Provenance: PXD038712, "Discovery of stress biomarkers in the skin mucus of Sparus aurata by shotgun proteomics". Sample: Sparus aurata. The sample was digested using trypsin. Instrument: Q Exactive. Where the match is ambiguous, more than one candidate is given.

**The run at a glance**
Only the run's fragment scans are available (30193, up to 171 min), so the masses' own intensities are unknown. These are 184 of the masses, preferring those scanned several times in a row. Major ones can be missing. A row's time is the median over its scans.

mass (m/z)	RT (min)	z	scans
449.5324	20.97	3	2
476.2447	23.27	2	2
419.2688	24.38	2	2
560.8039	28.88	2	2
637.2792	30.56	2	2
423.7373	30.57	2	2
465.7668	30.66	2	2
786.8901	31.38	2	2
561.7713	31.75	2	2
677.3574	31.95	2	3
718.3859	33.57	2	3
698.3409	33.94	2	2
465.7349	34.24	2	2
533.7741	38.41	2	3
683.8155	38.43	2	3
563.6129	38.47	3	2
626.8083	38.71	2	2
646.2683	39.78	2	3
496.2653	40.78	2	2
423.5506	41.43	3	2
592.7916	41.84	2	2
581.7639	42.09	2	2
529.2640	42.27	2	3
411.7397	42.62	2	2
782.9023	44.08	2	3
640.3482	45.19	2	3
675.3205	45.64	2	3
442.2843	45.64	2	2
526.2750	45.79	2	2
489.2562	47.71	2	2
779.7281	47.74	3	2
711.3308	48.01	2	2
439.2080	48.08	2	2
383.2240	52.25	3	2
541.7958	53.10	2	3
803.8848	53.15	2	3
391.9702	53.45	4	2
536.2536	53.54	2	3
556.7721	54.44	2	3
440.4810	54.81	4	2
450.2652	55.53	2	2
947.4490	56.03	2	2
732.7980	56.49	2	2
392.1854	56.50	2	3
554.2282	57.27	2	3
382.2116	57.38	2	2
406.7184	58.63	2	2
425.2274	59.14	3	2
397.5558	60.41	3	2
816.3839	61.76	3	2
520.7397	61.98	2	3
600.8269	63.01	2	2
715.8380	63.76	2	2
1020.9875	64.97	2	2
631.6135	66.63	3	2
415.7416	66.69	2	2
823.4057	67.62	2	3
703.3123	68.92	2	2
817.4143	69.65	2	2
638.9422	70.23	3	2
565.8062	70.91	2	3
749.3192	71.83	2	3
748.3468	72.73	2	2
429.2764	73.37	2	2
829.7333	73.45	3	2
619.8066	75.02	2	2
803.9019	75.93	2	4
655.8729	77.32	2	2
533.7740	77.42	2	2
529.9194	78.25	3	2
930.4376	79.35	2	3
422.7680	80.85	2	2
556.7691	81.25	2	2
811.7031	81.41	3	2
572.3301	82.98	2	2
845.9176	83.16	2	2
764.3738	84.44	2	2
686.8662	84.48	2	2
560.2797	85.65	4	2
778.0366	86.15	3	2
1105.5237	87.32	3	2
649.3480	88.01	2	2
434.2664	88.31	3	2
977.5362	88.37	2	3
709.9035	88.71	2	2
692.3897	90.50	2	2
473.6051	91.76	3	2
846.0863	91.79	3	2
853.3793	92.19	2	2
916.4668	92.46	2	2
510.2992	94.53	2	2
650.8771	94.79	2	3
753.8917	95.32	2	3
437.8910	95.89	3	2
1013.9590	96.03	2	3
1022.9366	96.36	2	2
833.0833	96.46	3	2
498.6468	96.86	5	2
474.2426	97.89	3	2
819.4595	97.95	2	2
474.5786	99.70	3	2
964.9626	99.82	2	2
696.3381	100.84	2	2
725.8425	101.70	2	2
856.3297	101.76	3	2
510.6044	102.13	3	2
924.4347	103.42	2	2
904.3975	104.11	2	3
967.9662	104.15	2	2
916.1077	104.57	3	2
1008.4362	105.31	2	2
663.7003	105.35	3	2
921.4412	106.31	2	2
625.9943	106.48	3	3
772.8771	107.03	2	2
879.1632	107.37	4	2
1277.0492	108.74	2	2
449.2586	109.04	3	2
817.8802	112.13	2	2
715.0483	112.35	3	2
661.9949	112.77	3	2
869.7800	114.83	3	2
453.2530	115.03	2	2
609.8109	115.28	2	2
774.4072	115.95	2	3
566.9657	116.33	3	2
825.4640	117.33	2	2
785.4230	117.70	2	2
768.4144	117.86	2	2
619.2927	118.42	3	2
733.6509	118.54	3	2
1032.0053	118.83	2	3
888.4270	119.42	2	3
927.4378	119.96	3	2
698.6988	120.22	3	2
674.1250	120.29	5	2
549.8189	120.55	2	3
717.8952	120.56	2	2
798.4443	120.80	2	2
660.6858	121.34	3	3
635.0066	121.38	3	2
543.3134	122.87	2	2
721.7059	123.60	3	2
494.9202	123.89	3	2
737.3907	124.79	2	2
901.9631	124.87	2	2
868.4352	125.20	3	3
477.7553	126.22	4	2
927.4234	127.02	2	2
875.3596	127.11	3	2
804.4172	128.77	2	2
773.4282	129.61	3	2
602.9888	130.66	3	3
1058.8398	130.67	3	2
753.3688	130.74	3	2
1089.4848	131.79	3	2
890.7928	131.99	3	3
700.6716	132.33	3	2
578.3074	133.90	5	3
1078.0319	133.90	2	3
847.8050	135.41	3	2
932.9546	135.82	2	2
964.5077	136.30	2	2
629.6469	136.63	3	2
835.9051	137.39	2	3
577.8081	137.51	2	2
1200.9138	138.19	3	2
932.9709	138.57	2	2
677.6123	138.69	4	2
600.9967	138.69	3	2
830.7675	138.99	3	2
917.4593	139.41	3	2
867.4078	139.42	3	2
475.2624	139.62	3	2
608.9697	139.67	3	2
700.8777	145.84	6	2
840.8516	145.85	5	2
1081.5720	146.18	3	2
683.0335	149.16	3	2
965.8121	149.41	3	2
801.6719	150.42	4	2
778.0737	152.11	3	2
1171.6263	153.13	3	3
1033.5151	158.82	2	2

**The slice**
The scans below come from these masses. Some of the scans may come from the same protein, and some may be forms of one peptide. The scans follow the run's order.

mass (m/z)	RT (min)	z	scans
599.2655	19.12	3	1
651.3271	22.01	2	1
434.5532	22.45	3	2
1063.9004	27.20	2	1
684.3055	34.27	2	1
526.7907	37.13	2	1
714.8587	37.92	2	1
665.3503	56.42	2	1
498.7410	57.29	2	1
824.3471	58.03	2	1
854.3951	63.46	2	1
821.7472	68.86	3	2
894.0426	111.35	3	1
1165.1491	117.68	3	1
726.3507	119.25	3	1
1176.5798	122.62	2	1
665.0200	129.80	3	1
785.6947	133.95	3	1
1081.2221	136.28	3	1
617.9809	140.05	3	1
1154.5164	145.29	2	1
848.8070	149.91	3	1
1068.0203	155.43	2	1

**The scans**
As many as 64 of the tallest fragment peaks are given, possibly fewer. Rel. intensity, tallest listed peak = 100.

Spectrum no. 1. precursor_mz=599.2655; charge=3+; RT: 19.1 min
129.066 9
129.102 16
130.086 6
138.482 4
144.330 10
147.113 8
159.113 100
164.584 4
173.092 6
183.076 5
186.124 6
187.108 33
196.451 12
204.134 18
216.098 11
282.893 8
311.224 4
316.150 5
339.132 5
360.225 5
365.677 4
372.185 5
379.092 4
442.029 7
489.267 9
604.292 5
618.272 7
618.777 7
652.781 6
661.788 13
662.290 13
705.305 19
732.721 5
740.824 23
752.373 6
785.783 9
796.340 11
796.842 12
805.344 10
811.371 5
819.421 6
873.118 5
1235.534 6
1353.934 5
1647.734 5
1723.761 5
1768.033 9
Explained peaks: 147.113 = y1 +K, 204.134 = y2 +G, 360.225 = y4 +GV, 489.267 = y5 +E, 604.292 = y6 +D, 819.421 = y8 +SK, 1235.534 = y12, 661.788 = y13^2 +S, 705.305 = y14^2 +S, 740.824 = y15^2 +A, 805.344 = y16^2 +E, 187.108 = b2 +SV, 316.150 = b3 +E, 618.272 = b7, 129.102 = y1-H2O, 130.086 = y1-NH3, 186.124 = y2-H2O, 652.781 = y13-H2O^2, 796.340 = y16-H2O^2, 159.113 = a2, 662.290 = y13^2 isotope, 796.842 = y16-H2O^2 isotope
Shortlist:
1. SVEASSGDEDSKDEGVGK | high, 99%
Source protein: Calcium uptake protein 1, mitochondrial (MICU1, A0A671YSS3)

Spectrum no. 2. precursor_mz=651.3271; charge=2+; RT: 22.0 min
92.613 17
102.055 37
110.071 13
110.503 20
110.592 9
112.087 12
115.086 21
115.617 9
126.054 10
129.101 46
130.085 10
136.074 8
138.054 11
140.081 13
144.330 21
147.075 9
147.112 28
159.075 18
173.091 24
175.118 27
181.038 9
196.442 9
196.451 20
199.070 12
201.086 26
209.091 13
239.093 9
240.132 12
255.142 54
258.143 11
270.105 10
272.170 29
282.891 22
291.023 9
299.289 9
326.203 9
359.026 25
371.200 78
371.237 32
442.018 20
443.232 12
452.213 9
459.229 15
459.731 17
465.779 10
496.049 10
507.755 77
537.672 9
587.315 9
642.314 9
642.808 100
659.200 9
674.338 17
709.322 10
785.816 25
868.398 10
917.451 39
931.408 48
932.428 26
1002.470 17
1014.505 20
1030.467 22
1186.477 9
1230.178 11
Explained peaks: 175.118 = y1 +R, 272.170 = y2 +P, 371.237 = y3 +V, 587.315 = y5 +SE, 674.338 = y6 +S, 371.200 = b3 +RVD, 931.408 = b8, 1030.467 = b9 +V, 255.142 = y2-NH3, 642.314 = precursor-H2O^2, 642.808 = precursor-NH3^2, 102.055 = E immonium, 112.087 = R-NH3 immonium
Shortlist:
1. RVDQESSEVPR | high, 99%
Source protein: B30.2/SPRY domain-containing protein (A0A671XCN8)

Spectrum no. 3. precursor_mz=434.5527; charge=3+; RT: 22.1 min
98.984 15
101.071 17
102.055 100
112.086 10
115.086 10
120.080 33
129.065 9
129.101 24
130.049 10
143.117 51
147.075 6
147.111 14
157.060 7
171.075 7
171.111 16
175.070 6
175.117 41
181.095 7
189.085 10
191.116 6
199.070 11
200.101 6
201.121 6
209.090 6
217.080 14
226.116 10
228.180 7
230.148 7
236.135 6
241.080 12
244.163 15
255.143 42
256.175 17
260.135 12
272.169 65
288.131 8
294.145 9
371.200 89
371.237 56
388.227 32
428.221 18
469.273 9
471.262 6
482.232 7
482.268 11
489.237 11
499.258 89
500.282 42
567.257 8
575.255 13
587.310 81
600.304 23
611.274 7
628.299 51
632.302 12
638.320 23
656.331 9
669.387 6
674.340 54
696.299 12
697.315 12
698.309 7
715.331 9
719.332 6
Same neutral mass as scan 2, at another charge and at about the same time. Recurring here: scan 2's b3, y1, y2, y3, y5 and y6.
Explained peaks: 175.117 = y1 +R, 272.169 = y2 +P, 371.237 = y3 +V, 500.282 = y4 +E, 587.310 = y5 +S, 674.340 = y6 +S, 256.175 = b2 +RV, 371.200 = b3 +D, 499.258 = b4 +Q, 628.299 = b5 +E, 715.331 = b6 +S, 255.143 = y2-NH3, 482.268 = y4-H2O, 656.331 = y6-H2O, 120.080 = b2-NH3^2, 482.232 = b4-NH3, 611.274 = b5-NH3, 697.315 = b6-H2O, 698.309 = b6-NH3, 228.180 = a2, 471.262 = a4, 600.304 = a5, 147.075 = internal-SS-CO, 157.060 = internal-SS-H2O, 175.070 = internal-SS, 189.085 = internal-ES-CO, 199.070 = internal-ES-H2O, 217.080 = internal-ES, 101.071 = Q immonium, 102.055 = E immonium, 112.086 = R-NH3 immonium
Shortlist:
1. RVDQESSEVPR | high, 99%
Source protein: B30.2/SPRY domain-containing protein (A0A671XCN8)

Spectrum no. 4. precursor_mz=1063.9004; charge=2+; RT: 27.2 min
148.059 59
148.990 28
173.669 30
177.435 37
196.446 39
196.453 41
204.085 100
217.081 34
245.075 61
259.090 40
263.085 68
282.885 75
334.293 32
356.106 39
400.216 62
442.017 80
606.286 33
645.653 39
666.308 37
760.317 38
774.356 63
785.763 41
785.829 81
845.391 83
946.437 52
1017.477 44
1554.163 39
Explained peaks: 148.059 = y1 +E, 263.085 = y2 +D, 400.216 = b4, 774.356 = b8, 845.391 = b9 +A, 946.437 = b10 +T, 1017.477 = b11 +A, 245.075 = y2-H2O
Shortlist:
1. GKVDSESAATADDDDEEEDE | fairly high, 90%
Source protein: High mobility group box 1b (hmgb1b, A0A671Y0Q5)

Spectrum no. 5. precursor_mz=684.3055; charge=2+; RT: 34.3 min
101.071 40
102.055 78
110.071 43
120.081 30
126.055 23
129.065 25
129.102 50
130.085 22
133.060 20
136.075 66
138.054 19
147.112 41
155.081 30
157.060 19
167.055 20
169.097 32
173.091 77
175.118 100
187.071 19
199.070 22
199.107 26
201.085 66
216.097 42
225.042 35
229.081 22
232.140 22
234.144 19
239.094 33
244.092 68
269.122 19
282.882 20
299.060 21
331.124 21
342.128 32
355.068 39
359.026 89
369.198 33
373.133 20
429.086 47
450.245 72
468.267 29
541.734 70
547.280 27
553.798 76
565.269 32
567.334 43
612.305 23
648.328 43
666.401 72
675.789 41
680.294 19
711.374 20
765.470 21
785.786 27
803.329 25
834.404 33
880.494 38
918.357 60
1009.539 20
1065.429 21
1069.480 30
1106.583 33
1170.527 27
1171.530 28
Explained peaks: 175.118 = y1 +R, 450.245 = y3 +FQ, 565.269 = y4 +D, 680.294 = y5 +D, 541.734 = y8^2 +MRD, 803.329 = b7, 918.357 = b8 +D, 1065.429 = b9 +F, 129.102 = a2, 675.789 = precursor-NH3^2, 101.071 = Q immonium, 102.055 = E immonium, 120.081 = F immonium
Shortlist:
1. VGEMRDDDFQR | high, 99%
Source protein: Dual specificity mitogen-activated protein kinase kinase 2 (map2k2b, A0A671X2R8)

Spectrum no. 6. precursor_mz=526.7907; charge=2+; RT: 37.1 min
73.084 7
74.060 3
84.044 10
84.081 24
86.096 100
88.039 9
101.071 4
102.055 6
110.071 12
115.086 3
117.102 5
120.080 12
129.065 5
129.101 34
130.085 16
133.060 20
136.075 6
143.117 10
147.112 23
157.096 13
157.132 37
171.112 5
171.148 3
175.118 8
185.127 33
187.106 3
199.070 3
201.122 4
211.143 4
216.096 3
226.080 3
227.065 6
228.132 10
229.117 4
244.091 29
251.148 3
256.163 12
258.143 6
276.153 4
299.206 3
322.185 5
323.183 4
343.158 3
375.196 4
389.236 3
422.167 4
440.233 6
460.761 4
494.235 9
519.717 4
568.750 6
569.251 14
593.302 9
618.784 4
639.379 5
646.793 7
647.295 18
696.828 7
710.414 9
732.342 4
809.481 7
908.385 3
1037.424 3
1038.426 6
Explained peaks: 147.112 = y1 +K, 276.153 = y2 +E, 389.236 = y3 +I, 639.379 = y5 +HL, 710.414 = y6 +A, 809.481 = y7 +V, 244.091 = b2 +DQ, 343.158 = b3 +V, 129.101 = y1-H2O, 130.085 = y1-NH3, 258.143 = y2-H2O, 460.761 = y8-NH3^2, 226.080 = b2-H2O, 227.065 = b2-NH3, 88.039 = a1, 216.096 = a2, 322.185 = internal-AHL, 84.044 = E-H2O immonium, 84.081 = K-NH3 immonium, 86.096 = L/I immonium, 101.071 = Q immonium, 102.055 = E immonium, 110.071 = H immonium
Shortlist:
1. DQVAHLIEK | high, 99%
Source protein: Importin subunit alpha (KPNA4, A0A671UXN6)

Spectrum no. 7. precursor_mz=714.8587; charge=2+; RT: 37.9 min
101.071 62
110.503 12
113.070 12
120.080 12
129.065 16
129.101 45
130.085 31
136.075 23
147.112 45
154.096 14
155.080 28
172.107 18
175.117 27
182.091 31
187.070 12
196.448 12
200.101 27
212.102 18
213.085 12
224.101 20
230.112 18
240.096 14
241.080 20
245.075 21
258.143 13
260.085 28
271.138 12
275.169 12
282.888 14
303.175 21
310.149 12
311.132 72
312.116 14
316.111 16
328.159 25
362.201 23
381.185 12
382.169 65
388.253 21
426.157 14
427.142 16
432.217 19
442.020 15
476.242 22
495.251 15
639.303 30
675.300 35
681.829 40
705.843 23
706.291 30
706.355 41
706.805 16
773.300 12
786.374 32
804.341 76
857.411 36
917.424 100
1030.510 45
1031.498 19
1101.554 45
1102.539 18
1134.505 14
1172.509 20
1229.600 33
Explained peaks: 175.117 = y1 +R, 303.175 = y2 +Q, 432.217 = y3 +E, 675.300 = y5 +QD, 804.341 = y6 +E, 917.424 = y7 +L, 1030.510 = y8 +L, 1101.554 = y9 +A, 1229.600 = y10 +Q, 200.101 = b2 +QA, 328.159 = b3 +Q, 182.091 = b2-H2O, 310.149 = b3-H2O, 311.132 = b3-NH3, 381.185 = b4-H2O, 382.169 = b4-NH3, 495.251 = b5-NH3, 101.071 = a1, 172.107 = a2, 705.843 = precursor-H2O^2, 245.075 = internal-DE, 271.138 = internal-AQA
Shortlist:
1. QAQALLEQDEQR | high, 99%
Source protein: DEF6 guanine nucleotide exchange factor a (DEF6, A0A671YMX4)
Likely also present: QEADEAFYNSQK, 2+, precursor 715.31. Ions: 147.112 = y1, 275.169 = y2, 362.201 = y3, 476.242 = y4, 639.303 = y5, 786.374 = y6, 857.411 = y7, 1172.509 = y10

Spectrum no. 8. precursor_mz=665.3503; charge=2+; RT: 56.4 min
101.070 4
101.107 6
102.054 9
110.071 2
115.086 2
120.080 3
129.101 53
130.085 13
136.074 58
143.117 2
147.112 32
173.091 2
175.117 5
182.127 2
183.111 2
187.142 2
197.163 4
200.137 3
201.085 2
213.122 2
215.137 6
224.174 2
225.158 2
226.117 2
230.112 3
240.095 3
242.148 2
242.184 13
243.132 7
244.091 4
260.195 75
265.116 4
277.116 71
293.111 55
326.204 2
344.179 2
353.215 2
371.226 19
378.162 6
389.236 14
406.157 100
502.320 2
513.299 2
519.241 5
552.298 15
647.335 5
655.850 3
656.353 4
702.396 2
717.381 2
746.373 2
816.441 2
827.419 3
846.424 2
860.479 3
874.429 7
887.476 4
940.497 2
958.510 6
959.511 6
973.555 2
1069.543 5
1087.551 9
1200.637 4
Explained peaks: 147.112 = y1 +K, 260.195 = y2 +L, 389.236 = y3 +E, 1087.551 = y9, 1200.637 = y10 +L, 243.132 = b2 +EL, 129.101 = y1-H2O, 130.085 = y1-NH3, 242.184 = y2-H2O, 371.226 = y3-H2O, 1069.543 = y9-H2O, 102.054 = a1, 215.137 = a2, 101.070 = Q immonium, 101.107 = K immonium
Shortlist:
1. ELQLEAQEELK | high, 99%
Source protein: Bromodomain PHD finger transcription factor (BPTF, A0A671U7X8)

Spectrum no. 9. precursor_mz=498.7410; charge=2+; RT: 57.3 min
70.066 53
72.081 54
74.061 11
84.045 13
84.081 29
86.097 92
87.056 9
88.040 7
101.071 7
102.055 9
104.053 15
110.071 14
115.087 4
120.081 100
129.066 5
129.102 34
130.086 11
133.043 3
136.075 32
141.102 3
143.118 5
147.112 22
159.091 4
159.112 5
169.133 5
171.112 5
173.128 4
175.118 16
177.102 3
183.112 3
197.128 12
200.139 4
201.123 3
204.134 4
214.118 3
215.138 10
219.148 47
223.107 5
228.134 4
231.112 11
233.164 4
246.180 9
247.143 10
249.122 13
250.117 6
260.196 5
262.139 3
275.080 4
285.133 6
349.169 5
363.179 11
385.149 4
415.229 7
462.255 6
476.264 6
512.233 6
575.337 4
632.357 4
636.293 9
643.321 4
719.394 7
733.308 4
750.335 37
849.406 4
Explained peaks: 175.118 = y1 +R, 363.179 = y3 +GM, 476.264 = y4 +L, 636.293 = y5 +C[Carbamidomethyl], 750.335 = y6 +N, 849.406 = y7 +V, 247.143 = b2 +FV, 733.308 = y6-NH3, 219.148 = a2, 143.118 = internal-LG-CO, 171.112 = internal-LG, 214.118 = internal-VN, 275.080 = internal-NC[Carbamidomethyl], 72.081 = V immonium, 86.097 = L/I immonium, 87.056 = N immonium, 104.053 = M immonium, 120.081 = F immonium, 133.043 = C(cam) immonium
Shortlist:
1. FVNC[Carbamidomethyl]LGMR | high, 99%
Source protein: Ubiquitin carboxyl-terminal hydrolase (UCHL3, A0A2R2YUM4)

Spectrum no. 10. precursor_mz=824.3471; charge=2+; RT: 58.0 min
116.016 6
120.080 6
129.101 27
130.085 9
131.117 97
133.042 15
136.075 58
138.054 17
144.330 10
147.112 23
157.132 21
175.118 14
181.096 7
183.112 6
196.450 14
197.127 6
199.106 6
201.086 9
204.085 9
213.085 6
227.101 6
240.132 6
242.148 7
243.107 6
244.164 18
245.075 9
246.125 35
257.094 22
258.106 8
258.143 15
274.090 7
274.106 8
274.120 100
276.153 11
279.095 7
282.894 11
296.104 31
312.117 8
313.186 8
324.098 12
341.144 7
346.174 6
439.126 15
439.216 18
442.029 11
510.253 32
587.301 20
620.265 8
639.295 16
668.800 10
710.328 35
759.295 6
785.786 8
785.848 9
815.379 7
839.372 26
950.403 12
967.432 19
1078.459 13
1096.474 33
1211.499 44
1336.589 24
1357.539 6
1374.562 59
Explained peaks: 147.112 = y1 +K, 276.153 = y2 +E, 439.216 = y3 +Y, 510.253 = y4 +A, 639.295 = y5 +E, 710.328 = y6 +A, 839.372 = y7 +E, 967.432 = y8 +Q, 1096.474 = y9 +E, 1211.499 = y10 +D, 1374.562 = y11 +Y, 274.120 = b2 +LC[Carbamidomethyl], 129.101 = y1-H2O, 130.085 = y1-NH3, 258.143 = y2-H2O, 950.403 = y8-NH3, 1078.459 = y9-H2O, 1357.539 = y11-NH3, 246.125 = a2, 201.086 = internal-EA, 245.075 = internal-DE, 258.106 = internal-EQ, 279.095 = internal-YD, 296.104 = internal-C[Carbamidomethyl]Y-CO, 324.098 = internal-C[Carbamidomethyl]Y, 439.126 = internal-C[Carbamidomethyl]YD, 133.042 = C(cam) immonium, 136.075 = Y immonium
Shortlist:
1. LC[Carbamidomethyl]YDEQEAEAYEK | high, 99%
Source protein: Ubiquitin carboxyl-terminal hydrolase 4 (usp4, A0A671VQB3)

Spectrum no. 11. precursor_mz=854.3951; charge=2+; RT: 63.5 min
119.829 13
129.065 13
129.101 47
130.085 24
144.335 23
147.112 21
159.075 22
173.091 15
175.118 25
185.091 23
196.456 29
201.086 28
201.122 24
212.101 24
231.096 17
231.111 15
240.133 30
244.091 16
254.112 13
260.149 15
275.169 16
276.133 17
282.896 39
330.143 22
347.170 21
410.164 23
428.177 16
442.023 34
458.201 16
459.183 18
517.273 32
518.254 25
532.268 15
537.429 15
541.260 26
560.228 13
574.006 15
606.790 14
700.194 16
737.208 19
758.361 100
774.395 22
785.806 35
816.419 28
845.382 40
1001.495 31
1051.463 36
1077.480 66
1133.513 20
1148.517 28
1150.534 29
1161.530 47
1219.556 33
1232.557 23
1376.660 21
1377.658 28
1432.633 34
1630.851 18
Explained peaks: 175.118 = y1 +R, 517.273 = y4 +VNE, 816.419 = y7 +ALD, 1001.495 = y9 +GQ, 1161.530 = y10 +C[Carbamidomethyl], 1232.557 = y11 +A, 1432.633 = y13 +AE, 276.133 = b2 +QF, 347.170 = b3 +A, 330.143 = b3-NH3, 458.201 = b4-H2O, 459.183 = b4-NH3, 845.382 = precursor-H2O^2
Shortlist:
1. QFAEAC[Carbamidomethyl]GQALDVNER | high, 99%
Source protein: Dedicator of cytokinesis 10 (DOCK10, A0A671W616)

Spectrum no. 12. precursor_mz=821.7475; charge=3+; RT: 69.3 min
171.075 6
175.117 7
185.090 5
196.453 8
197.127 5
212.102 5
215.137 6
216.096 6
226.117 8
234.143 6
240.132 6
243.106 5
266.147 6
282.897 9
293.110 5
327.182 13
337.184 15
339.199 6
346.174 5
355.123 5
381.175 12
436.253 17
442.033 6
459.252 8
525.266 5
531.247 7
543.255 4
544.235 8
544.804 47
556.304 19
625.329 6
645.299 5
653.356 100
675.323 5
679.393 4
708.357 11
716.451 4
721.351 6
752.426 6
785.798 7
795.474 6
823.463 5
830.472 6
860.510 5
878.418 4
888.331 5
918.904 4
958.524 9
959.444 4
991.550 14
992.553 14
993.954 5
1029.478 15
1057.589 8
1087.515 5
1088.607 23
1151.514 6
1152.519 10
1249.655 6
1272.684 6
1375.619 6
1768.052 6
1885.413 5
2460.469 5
Explained peaks: 234.143 = y2 +SK, 459.252 = y4 +PQ, 556.304 = y5 +P, 653.356 = y6 +P, 327.182 = y6^2, 752.426 = y7 +V, 823.463 = y8 +A, 991.550 = y10 +PA, 1088.607 = y11 +P, 544.804 = y11^2, 1375.619 = b13, 185.090 = internal-SP, 197.127 = internal-VP, 212.102 = internal-NP, 216.096 = internal-SQ, 226.117 = internal-PQ, 240.132 = internal-PAA, 243.106 = internal-NQ, 266.147 = internal-PPA, 337.184 = internal-PPAA, 339.199 = internal-PAAV, 346.174 = internal-PFT, 436.253 = internal-PPAAV, 992.553 = y10 isotope
Shortlist:
1. SSPFTSQVNANQNPPAAVPPPQSK | fairly high, 90%
Source protein: Zyxin (zyx, A0A671WFN3)

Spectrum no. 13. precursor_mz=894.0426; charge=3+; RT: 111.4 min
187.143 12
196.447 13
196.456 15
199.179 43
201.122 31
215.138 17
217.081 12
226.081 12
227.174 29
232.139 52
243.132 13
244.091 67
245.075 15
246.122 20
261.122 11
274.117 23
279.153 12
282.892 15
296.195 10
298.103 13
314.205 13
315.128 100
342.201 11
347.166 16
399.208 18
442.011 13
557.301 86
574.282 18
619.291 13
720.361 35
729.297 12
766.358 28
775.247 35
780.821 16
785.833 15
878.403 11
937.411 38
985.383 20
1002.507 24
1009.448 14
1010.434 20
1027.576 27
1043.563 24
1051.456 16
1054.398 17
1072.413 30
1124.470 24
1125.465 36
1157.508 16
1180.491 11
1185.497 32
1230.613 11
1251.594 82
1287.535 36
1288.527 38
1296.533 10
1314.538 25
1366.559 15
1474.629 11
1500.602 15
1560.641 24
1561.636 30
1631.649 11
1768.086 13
Explained peaks: 232.139 = y2 +GR, 347.166 = y3 +D, 557.301 = y5 +PL, 279.153 = y5^2, 720.361 = y6 +Y, 937.411 = y8 +GC[Carbamidomethyl], 1051.456 = y9 +N, 1180.491 = y10 +E, 1366.559 = y12 +AD, 775.247 = b6, 985.383 = b8 +PL, 1072.413 = b9 +S, 1185.497 = b10 +I, 1314.538 = b11 +E, 1500.602 = b13 +AD, 1054.398 = b9-H2O, 1296.533 = b11-H2O, 1157.508 = a10, 296.195 = internal-LSI-H2O, 314.205 = internal-LSI
Shortlist:
1. C[Pyro-carbamidomethyl]EDC[Carbamidomethyl]ARPLSIEADENGC[Carbamidomethyl]YPLDGR | medium, 70%
2. other | very low, 30%
Source protein: Zyxin (zyx, A0A671WFN3), if the peptide is right

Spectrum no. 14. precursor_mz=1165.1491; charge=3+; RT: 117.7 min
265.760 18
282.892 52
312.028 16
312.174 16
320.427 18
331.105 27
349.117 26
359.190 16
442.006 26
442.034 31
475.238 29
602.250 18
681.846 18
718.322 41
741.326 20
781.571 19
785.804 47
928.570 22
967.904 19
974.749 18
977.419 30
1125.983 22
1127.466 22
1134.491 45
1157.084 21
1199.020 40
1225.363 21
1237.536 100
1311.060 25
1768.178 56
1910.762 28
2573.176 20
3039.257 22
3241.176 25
Explained peaks: 312.174 = y2 +HR, 475.238 = y3 +Y, 718.322 = y5 +QD, 977.419 = y7 +C[Carbamidomethyl]V, 1237.536 = y9 +PY, 1910.762 = y15, 1134.491 = y18^2 +PFI, 349.117 = b3 +C[Carbamidomethyl]ST, 1125.983 = y18-NH3^2, 1311.060 = y22-NH3^2, 331.105 = b3-H2O
Shortlist:
1. C[Carbamidomethyl]STC[Carbamidomethyl]SC[Carbamidomethyl]VLEGAPFITDDNNNPYC[Carbamidomethyl]VQDYHR via the M+1 peak | fairly high, 90%
Source protein: Zyxin (zyx, A0A671WFN3)

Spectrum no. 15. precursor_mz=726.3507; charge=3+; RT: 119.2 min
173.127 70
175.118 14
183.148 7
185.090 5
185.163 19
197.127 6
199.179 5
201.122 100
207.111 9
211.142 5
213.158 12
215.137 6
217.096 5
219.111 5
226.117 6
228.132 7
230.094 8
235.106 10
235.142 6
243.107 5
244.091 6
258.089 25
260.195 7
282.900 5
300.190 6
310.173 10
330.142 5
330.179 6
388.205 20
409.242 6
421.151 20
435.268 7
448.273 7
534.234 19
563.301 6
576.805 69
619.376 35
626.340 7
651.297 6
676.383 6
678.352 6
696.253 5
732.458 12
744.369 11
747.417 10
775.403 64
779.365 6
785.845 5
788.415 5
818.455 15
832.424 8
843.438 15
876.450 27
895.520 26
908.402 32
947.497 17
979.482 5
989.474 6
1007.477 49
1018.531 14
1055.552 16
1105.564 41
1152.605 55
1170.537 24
Explained peaks: 175.118 = y1 +R, 435.268 = y3 +FI, 678.352 = y5 +QD, 775.403 = y6 +P, 388.205 = y6^2, 876.450 = y7 +T, 213.158 = b2 +VI, 779.365 = b8, 908.402 = b9 +E, 1007.477 = b10 +V, 1170.537 = b11 +Y, 185.163 = a2, 979.482 = a10, 244.091 = internal-GDA
Shortlist:
1. VIGEHGDAEVYMTPQDFIR | high, 99%
Source protein: Calcium uptake protein 1, mitochondrial (MICU1, A0A671YSS3)

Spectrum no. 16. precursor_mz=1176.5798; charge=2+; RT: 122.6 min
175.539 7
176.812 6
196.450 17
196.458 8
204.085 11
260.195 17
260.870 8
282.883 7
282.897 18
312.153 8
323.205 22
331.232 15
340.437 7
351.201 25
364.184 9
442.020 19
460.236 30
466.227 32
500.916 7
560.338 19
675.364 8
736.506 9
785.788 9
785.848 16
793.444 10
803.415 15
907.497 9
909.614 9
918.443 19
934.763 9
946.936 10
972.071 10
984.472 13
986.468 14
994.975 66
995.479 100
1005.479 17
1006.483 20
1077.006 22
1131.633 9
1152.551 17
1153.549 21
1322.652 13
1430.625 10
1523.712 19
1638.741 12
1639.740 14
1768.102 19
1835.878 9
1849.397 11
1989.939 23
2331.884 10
Explained peaks: 260.195 = y2 +LK, 331.232 = y3 +A, 560.338 = y5 +TQ, 675.364 = y6 +D, 803.415 = y7 +Q, 918.443 = y8 +D, 1005.479 = y9 +S, 1152.551 = y10 +F, 1322.652 = y12 +GL, 1523.712 = y14 +NS, 1638.741 = y15 +D, 994.975 = y19^2, 364.184 = b3 +SLY, 986.468 = y19-NH3^2, 312.153 = internal-PVD, 351.201 = internal-PGPV, 466.227 = internal-PGPVD, 995.479 = y19^2 isotope, 1006.483 = y9 isotope, 1153.549 = y10 isotope, 1639.740 = y15 isotope
Shortlist:
1. SLYPGPVDNSGLFSDQDTQALK | fairly high, 90%
Source protein: Ubiquitin carboxyl-terminal hydrolase 4 (usp4, A0A671VQB3)

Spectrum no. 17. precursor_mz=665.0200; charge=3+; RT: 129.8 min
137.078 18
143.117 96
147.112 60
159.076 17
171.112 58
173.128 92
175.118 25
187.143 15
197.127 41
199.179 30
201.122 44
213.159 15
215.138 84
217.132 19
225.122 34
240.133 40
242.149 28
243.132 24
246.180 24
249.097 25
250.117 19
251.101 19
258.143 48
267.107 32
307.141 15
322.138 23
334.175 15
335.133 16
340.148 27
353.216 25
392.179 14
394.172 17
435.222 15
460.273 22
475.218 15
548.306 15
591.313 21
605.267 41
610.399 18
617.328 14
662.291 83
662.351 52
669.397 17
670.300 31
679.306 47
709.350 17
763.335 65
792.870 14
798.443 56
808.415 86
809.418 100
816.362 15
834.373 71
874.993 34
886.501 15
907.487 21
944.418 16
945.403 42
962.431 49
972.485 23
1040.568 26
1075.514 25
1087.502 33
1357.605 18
Explained peaks: 147.112 = y1 +K, 307.141 = y2 +C[Carbamidomethyl], 394.172 = y3 +S, 605.267 = y5 +PN, 662.291 = y6 +G, 763.335 = y7 +T, 834.373 = y8 +A, 962.431 = y9 +Q, 1075.514 = y10 +I, 171.112 = b2 +AV, 258.143 = b3 +S, 816.362 = y8-H2O, 944.418 = y9-H2O, 945.403 = y9-NH3, 240.133 = b3-H2O, 353.216 = b4-H2O, 143.117 = a2, 322.138 = internal-TGY, 334.175 = internal-GYL, 435.222 = internal-LTGY
Shortlist:
1. AVSILTGYLIQATGPNSC[Carbamidomethyl]K | high, 99%
Source protein: START domain-containing protein 10 (stard14, A0A671UNT3)

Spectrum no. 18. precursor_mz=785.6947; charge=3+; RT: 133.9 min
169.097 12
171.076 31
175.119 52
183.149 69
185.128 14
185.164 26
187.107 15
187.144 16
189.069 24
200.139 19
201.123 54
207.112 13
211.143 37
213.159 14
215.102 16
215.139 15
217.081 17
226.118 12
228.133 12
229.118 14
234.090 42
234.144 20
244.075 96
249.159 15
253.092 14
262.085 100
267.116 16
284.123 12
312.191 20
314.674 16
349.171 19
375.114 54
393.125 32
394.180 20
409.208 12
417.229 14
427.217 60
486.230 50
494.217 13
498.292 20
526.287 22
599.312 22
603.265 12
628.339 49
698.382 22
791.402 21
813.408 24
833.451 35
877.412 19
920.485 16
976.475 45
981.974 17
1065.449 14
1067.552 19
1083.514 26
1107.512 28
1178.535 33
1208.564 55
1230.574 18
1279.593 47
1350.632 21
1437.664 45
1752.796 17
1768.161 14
Explained peaks: 234.144 = y2 +SK, 349.171 = y3 +D, 486.230 = y4 +H, 599.312 = y5 +L, 698.382 = y6 +V, 813.408 = y7 +D, 976.475 = y8 +Y, 1107.512 = y9 +M, 1208.564 = y10 +T, 1279.593 = y11 +A, 1350.632 = y12 +A, 1437.664 = y13 +S, 1752.796 = y16 +TDV, 981.974 = y18^2 +PI, 262.085 = b2 +C[Carbamidomethyl]T, 393.125 = b3 +M, 603.265 = b5 +PI, 244.075 = b2-H2O, 375.114 = b3-H2O, 234.090 = a2, 169.097 = internal-VS-H2O, 183.149 = internal-PI-CO, 185.164 = internal-VL-CO, 187.107 = internal-VS, 187.144 = internal-IT-CO, 211.143 = internal-PI, 213.159 = internal-VL, 215.102 = internal-DV, 215.139 = internal-IT, 217.081 = internal-TD, 253.092 = internal-HD, 312.191 = internal-PIT, 427.217 = internal-PITD, 526.287 = internal-PITDV
Shortlist:
1. C[Carbamidomethyl]TMPITDVSAATMYDVLHDSK | high, 99%
Source protein: START domain-containing protein 10 (stard14, A0A671UNT3)

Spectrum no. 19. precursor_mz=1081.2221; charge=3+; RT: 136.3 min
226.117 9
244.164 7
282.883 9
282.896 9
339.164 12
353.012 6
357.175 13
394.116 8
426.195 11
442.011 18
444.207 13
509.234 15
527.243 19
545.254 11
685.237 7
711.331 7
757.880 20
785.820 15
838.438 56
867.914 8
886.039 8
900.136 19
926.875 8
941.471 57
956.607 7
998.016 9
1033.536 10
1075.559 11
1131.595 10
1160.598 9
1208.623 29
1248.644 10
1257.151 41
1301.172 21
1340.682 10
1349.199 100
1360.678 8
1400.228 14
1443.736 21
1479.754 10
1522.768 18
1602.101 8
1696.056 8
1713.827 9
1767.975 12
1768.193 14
Explained peaks: 757.880 = y12^2, 941.471 = y17^2, 998.016 = y18^2 +I, 1033.536 = y19^2 +A, 1131.595 = y21^2 +PV, 1208.623 = y23^2 +PG, 1257.151 = y24^2 +P, 1349.199 = y26^2 +PS, 357.175 = b4, 444.207 = b5 +S, 545.254 = b6 +T, 1248.644 = y24-NH3^2, 1340.682 = y26-NH3^2, 339.164 = b4-H2O, 426.195 = b5-H2O, 527.243 = b6-H2O, 711.331 = b8-H2O
Shortlist:
1. TPSASTPSPPGPVAIPGGGVPLNMREVEELER | fairly high, 90%
Source protein: Zyxin (zyx, A0A671WFN3)

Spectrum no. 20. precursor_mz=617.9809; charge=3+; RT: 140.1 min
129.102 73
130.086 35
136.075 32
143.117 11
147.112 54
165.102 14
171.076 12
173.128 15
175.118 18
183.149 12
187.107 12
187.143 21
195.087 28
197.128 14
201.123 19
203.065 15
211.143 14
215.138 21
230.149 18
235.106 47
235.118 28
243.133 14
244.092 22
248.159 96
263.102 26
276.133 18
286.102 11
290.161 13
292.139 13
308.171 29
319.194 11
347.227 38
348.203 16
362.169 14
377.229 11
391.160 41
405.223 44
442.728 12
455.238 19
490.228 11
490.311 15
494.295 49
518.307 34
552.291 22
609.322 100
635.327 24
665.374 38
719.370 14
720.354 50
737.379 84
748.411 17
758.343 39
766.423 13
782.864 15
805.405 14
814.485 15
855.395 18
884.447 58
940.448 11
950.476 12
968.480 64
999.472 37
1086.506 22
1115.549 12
Explained peaks: 147.112 = y1 +K, 248.159 = y2 +T, 347.227 = y3 +V, 494.295 = y4 +F, 609.322 = y5 +D, 737.379 = y6 +Q, 884.447 = y7 +F, 442.728 = y7^2, 999.472 = y8 +D, 1086.506 = y9 +S, 211.143 = b2 +LP, 348.203 = b3 +H, 405.223 = b4 +G, 518.307 = b5 +I, 665.374 = b6 +F, 766.423 = b7 +T, 968.480 = b9 +SD, 1115.549 = b10 +F, 129.102 = y1-H2O, 130.086 = y1-NH3, 230.149 = y2-H2O, 719.370 = y6-H2O, 720.354 = y6-NH3, 748.411 = b7-H2O, 950.476 = b9-H2O, 183.149 = a2, 377.229 = a4, 490.311 = a5, 173.128 = internal-VT-CO, 195.087 = internal-HG, 201.123 = internal-VT, 203.065 = internal-SD, 235.106 = internal-DF-CO, 235.118 = internal-PH, 244.092 = internal-QD, 263.102 = internal-DF, 276.133 = internal-FQ, 292.139 = internal-PHG, 308.171 = internal-HGI, 362.169 = internal-DFV, 391.160 = internal-DFQ, 455.238 = internal-HGIF, 490.228 = internal-QDFV, 552.291 = internal-PHGIF
Shortlist:
1. LPHGIFTSDFQDFVTK | high, 99%
Source protein: Dual specificity mitogen-activated protein kinase kinase 2 (map2k2b, A0A671X2R8)

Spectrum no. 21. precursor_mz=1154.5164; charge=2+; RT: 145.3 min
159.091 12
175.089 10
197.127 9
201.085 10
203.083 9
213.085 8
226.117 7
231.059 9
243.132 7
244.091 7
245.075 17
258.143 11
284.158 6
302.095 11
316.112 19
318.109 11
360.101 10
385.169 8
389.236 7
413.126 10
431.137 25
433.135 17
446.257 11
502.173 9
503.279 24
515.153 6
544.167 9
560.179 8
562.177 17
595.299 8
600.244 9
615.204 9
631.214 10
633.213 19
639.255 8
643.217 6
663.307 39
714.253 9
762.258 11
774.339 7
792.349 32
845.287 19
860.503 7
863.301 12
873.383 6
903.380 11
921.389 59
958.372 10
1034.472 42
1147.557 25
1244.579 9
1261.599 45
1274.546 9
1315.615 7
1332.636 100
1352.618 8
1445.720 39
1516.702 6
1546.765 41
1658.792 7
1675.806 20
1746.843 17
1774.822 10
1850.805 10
Explained peaks: 389.236 = y3 +LEK, 446.257 = y4 +G, 503.279 = y5 +G, 663.307 = y6 +C[Carbamidomethyl], 792.349 = y7 +E, 921.389 = y8 +E, 1034.472 = y9 +I, 1147.557 = y10 +L, 1261.599 = y11 +N, 1332.636 = y12 +A, 1445.720 = y13 +I, 1546.765 = y14 +T, 1675.806 = y15 +E, 1746.843 = y16 +A, 203.083 = b2 +MA, 318.109 = b3 +D, 433.135 = b4 +D, 562.177 = b5 +E, 633.213 = b6 +A, 762.258 = b7 +E, 863.301 = b8 +T, 1274.546 = b12, 258.143 = y2-H2O, 774.339 = y7-H2O, 903.380 = y8-H2O, 1244.579 = y11-NH3, 1315.615 = y12-NH3, 1658.792 = y15-NH3, 544.167 = b5-H2O, 615.204 = b6-H2O, 845.287 = b8-H2O, 958.372 = b9-H2O, 175.089 = a2, 201.085 = internal-EA, 231.059 = internal-DD, 243.132 = internal-IE, 245.075 = internal-DE, 302.095 = internal-ADD, 316.112 = internal-DEA, 360.101 = internal-DDE, 431.137 = internal-ADDE
Shortlist:
1. MADDEAETIANLIEEC[Carbamidomethyl]GGLEK | high, 99%
Source protein: Importin subunit alpha (KPNA4, A0A671UXN6)

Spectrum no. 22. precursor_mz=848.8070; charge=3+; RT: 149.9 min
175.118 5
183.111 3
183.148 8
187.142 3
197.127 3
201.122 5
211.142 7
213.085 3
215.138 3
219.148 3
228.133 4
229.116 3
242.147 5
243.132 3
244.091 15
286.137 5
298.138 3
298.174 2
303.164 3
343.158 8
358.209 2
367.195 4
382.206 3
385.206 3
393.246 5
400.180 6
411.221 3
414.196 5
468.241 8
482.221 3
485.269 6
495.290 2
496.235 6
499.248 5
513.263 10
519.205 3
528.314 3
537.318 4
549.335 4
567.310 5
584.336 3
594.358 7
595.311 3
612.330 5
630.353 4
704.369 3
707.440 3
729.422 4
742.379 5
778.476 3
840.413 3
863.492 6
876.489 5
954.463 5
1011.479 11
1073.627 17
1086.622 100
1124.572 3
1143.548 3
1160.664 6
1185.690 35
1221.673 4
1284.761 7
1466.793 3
Explained peaks: 393.246 = y3 +FVK, 197.127 = y3^2, 549.335 = y5 +GV, 863.492 = y8 +SNI, 1073.627 = y10 +PL, 537.318 = y10^2, 1160.664 = y11 +S, 211.142 = b2 +LP, 382.206 = b4 +NG, 495.290 = b5 +L, 594.358 = b6 +V, 707.440 = b7 +I, 778.476 = b8 +A, 1221.673 = b12, 528.314 = y10-H2O^2, 183.148 = a2
Shortlist:
1. LPNGLVIASLENYSPLSNIGVFVK | high, 99%
Source protein: Ubiquinol-cytochrome c reductase core protein 2a (LOC115576375, A0A671XZB4)
Likely also present: DGNLEDFPYEELLGPDFGYVTR, 3+, precursor 849.40. Ions: 175.118 = y1, 400.180 = b4, 595.311 = y5, 742.379 = y6, 954.463 = y8, 1011.479 = y9, 1124.572 = y10

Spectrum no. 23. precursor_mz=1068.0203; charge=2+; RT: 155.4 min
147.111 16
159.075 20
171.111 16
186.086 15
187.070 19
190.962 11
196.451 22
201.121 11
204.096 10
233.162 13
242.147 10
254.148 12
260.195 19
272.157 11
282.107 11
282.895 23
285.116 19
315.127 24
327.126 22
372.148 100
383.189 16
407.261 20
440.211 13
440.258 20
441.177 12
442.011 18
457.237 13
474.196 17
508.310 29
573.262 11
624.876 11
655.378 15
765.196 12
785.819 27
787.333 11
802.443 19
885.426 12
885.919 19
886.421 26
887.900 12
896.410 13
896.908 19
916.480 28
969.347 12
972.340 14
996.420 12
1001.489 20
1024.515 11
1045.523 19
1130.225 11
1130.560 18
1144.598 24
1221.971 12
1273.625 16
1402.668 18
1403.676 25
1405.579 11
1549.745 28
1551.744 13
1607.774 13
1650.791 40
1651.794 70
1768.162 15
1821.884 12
Explained peaks: 147.111 = y1 +K, 260.195 = y2 +L, 407.261 = y3 +F, 508.310 = y4 +T, 655.378 = y5 +F, 802.443 = y6 +F, 916.480 = y7 +N, 1045.523 = y8 +E, 1144.598 = y9 +V, 1273.625 = y10 +E, 1402.668 = y11 +E, 1549.745 = y12 +F, 1650.791 = y13 +T, 187.070 = b2 +DA, 315.127 = b3 +Q, 372.148 = b4 +G, 1001.489 = y17-H2O^2, 159.075 = a2, 254.148 = internal-GIT-H2O, 272.157 = internal-GIT, 1403.676 = y11 isotope, 1651.794 = y13 isotope
Shortlist:
1. DAQGITFEEVENFFTFLK | high, 99%
Source protein: Calcium uptake protein 1, mitochondrial (MICU1, A0A671YSS3)

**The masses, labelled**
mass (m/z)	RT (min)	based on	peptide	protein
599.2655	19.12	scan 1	SVEASSGDEDSKDEGVGK	MICU1
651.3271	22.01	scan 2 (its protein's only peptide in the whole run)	RVDQESSEVPR	B30.2/SPRY domain-containing protein (A0A671XCN8) (rests on one peptide)
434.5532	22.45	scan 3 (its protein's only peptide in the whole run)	RVDQESSEVPR	B30.2/SPRY domain-containing protein (A0A671XCN8) (rests on one peptide)
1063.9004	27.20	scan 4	GKVDSESAATADDDDEEEDE	hmgb1b
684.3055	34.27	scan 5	VGEMRDDDFQR	map2k2b
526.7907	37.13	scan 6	DQVAHLIEK	KPNA4
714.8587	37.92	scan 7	QAQALLEQDEQR	DEF6
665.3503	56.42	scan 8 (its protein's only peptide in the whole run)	ELQLEAQEELK	BPTF (rests on one peptide)
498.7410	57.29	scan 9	FVNC[Carbamidomethyl]LGMR	UCHL3
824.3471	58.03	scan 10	LC[Carbamidomethyl]YDEQEAEAYEK	usp4
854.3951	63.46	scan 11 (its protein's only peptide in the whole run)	QFAEAC[Carbamidomethyl]GQALDVNER	DOCK10 (rests on one peptide)
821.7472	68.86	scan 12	SSPFTSQVNANQNPPAAVPPPQSK	zyx
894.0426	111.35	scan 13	C[Pyro-carbamidomethyl]EDC[Carbamidomethyl]ARPLSIEADENGC[Carbamidomethyl]YPLDGR (uncertain)	zyx, if the peptide is right
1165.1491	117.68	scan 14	C[Carbamidomethyl]STC[Carbamidomethyl]SC[Carbamidomethyl]VLEGAPFITDDNNNPYC[Carbamidomethyl]VQDYHR via the M+1 peak	zyx
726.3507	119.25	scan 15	VIGEHGDAEVYMTPQDFIR	MICU1
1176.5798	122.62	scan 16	SLYPGPVDNSGLFSDQDTQALK	usp4
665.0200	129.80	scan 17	AVSILTGYLIQATGPNSC[Carbamidomethyl]K	stard14
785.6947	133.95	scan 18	C[Carbamidomethyl]TMPITDVSAATMYDVLHDSK	stard14
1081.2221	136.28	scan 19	TPSASTPSPPGPVAIPGGGVPLNMREVEELER	zyx
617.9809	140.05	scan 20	LPHGIFTSDFQDFVTK	map2k2b
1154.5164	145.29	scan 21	MADDEAETIANLIEEC[Carbamidomethyl]GGLEK	KPNA4
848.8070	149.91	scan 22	LPNGLVIASLENYSPLSNIGVFVK	Ubiquinol-cytochrome c reductase core protein 2a (A0A671XZB4)
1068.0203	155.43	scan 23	DAQGITFEEVENFFTFLK	MICU1

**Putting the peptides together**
- Scans 1, 15 and 23: 3 peptides of Calcium uptake protein 1, mitochondrial (MICU1, A0A671YSS3). These scans cover residues 90-107, 145-163 and 369-386 of its 491 residues.
- Scans 5 and 20: 2 peptides of Dual specificity mitogen-activated protein kinase kinase 2 (map2k2b, A0A671X2R8). These scans cover residues 63-73 and 328-343 of its 399 residues.
- Scans 6 and 21: 2 peptides of Importin subunit alpha (KPNA4, A0A671UXN6). These scans cover residues 405-413 and 444-464 of its 523 residues.
- Scans 10 and 16: 2 peptides of Ubiquitin carboxyl-terminal hydrolase 4 (usp4, A0A671VQB3). These scans cover residues 80-101 and 815-827 of its 1016 residues.
- Scans 12, 14 and 19: 3 peptides of Zyxin (zyx, A0A671WFN3). These scans cover residues 342-365, 380-411 and 521-549 of its 626 residues. Scan 13 may belong here too.
- Scans 17 and 18: 2 peptides of START domain-containing protein 10 (stard14, A0A671UNT3). These scans cover residues 58-78 and 152-170 of its 267 residues.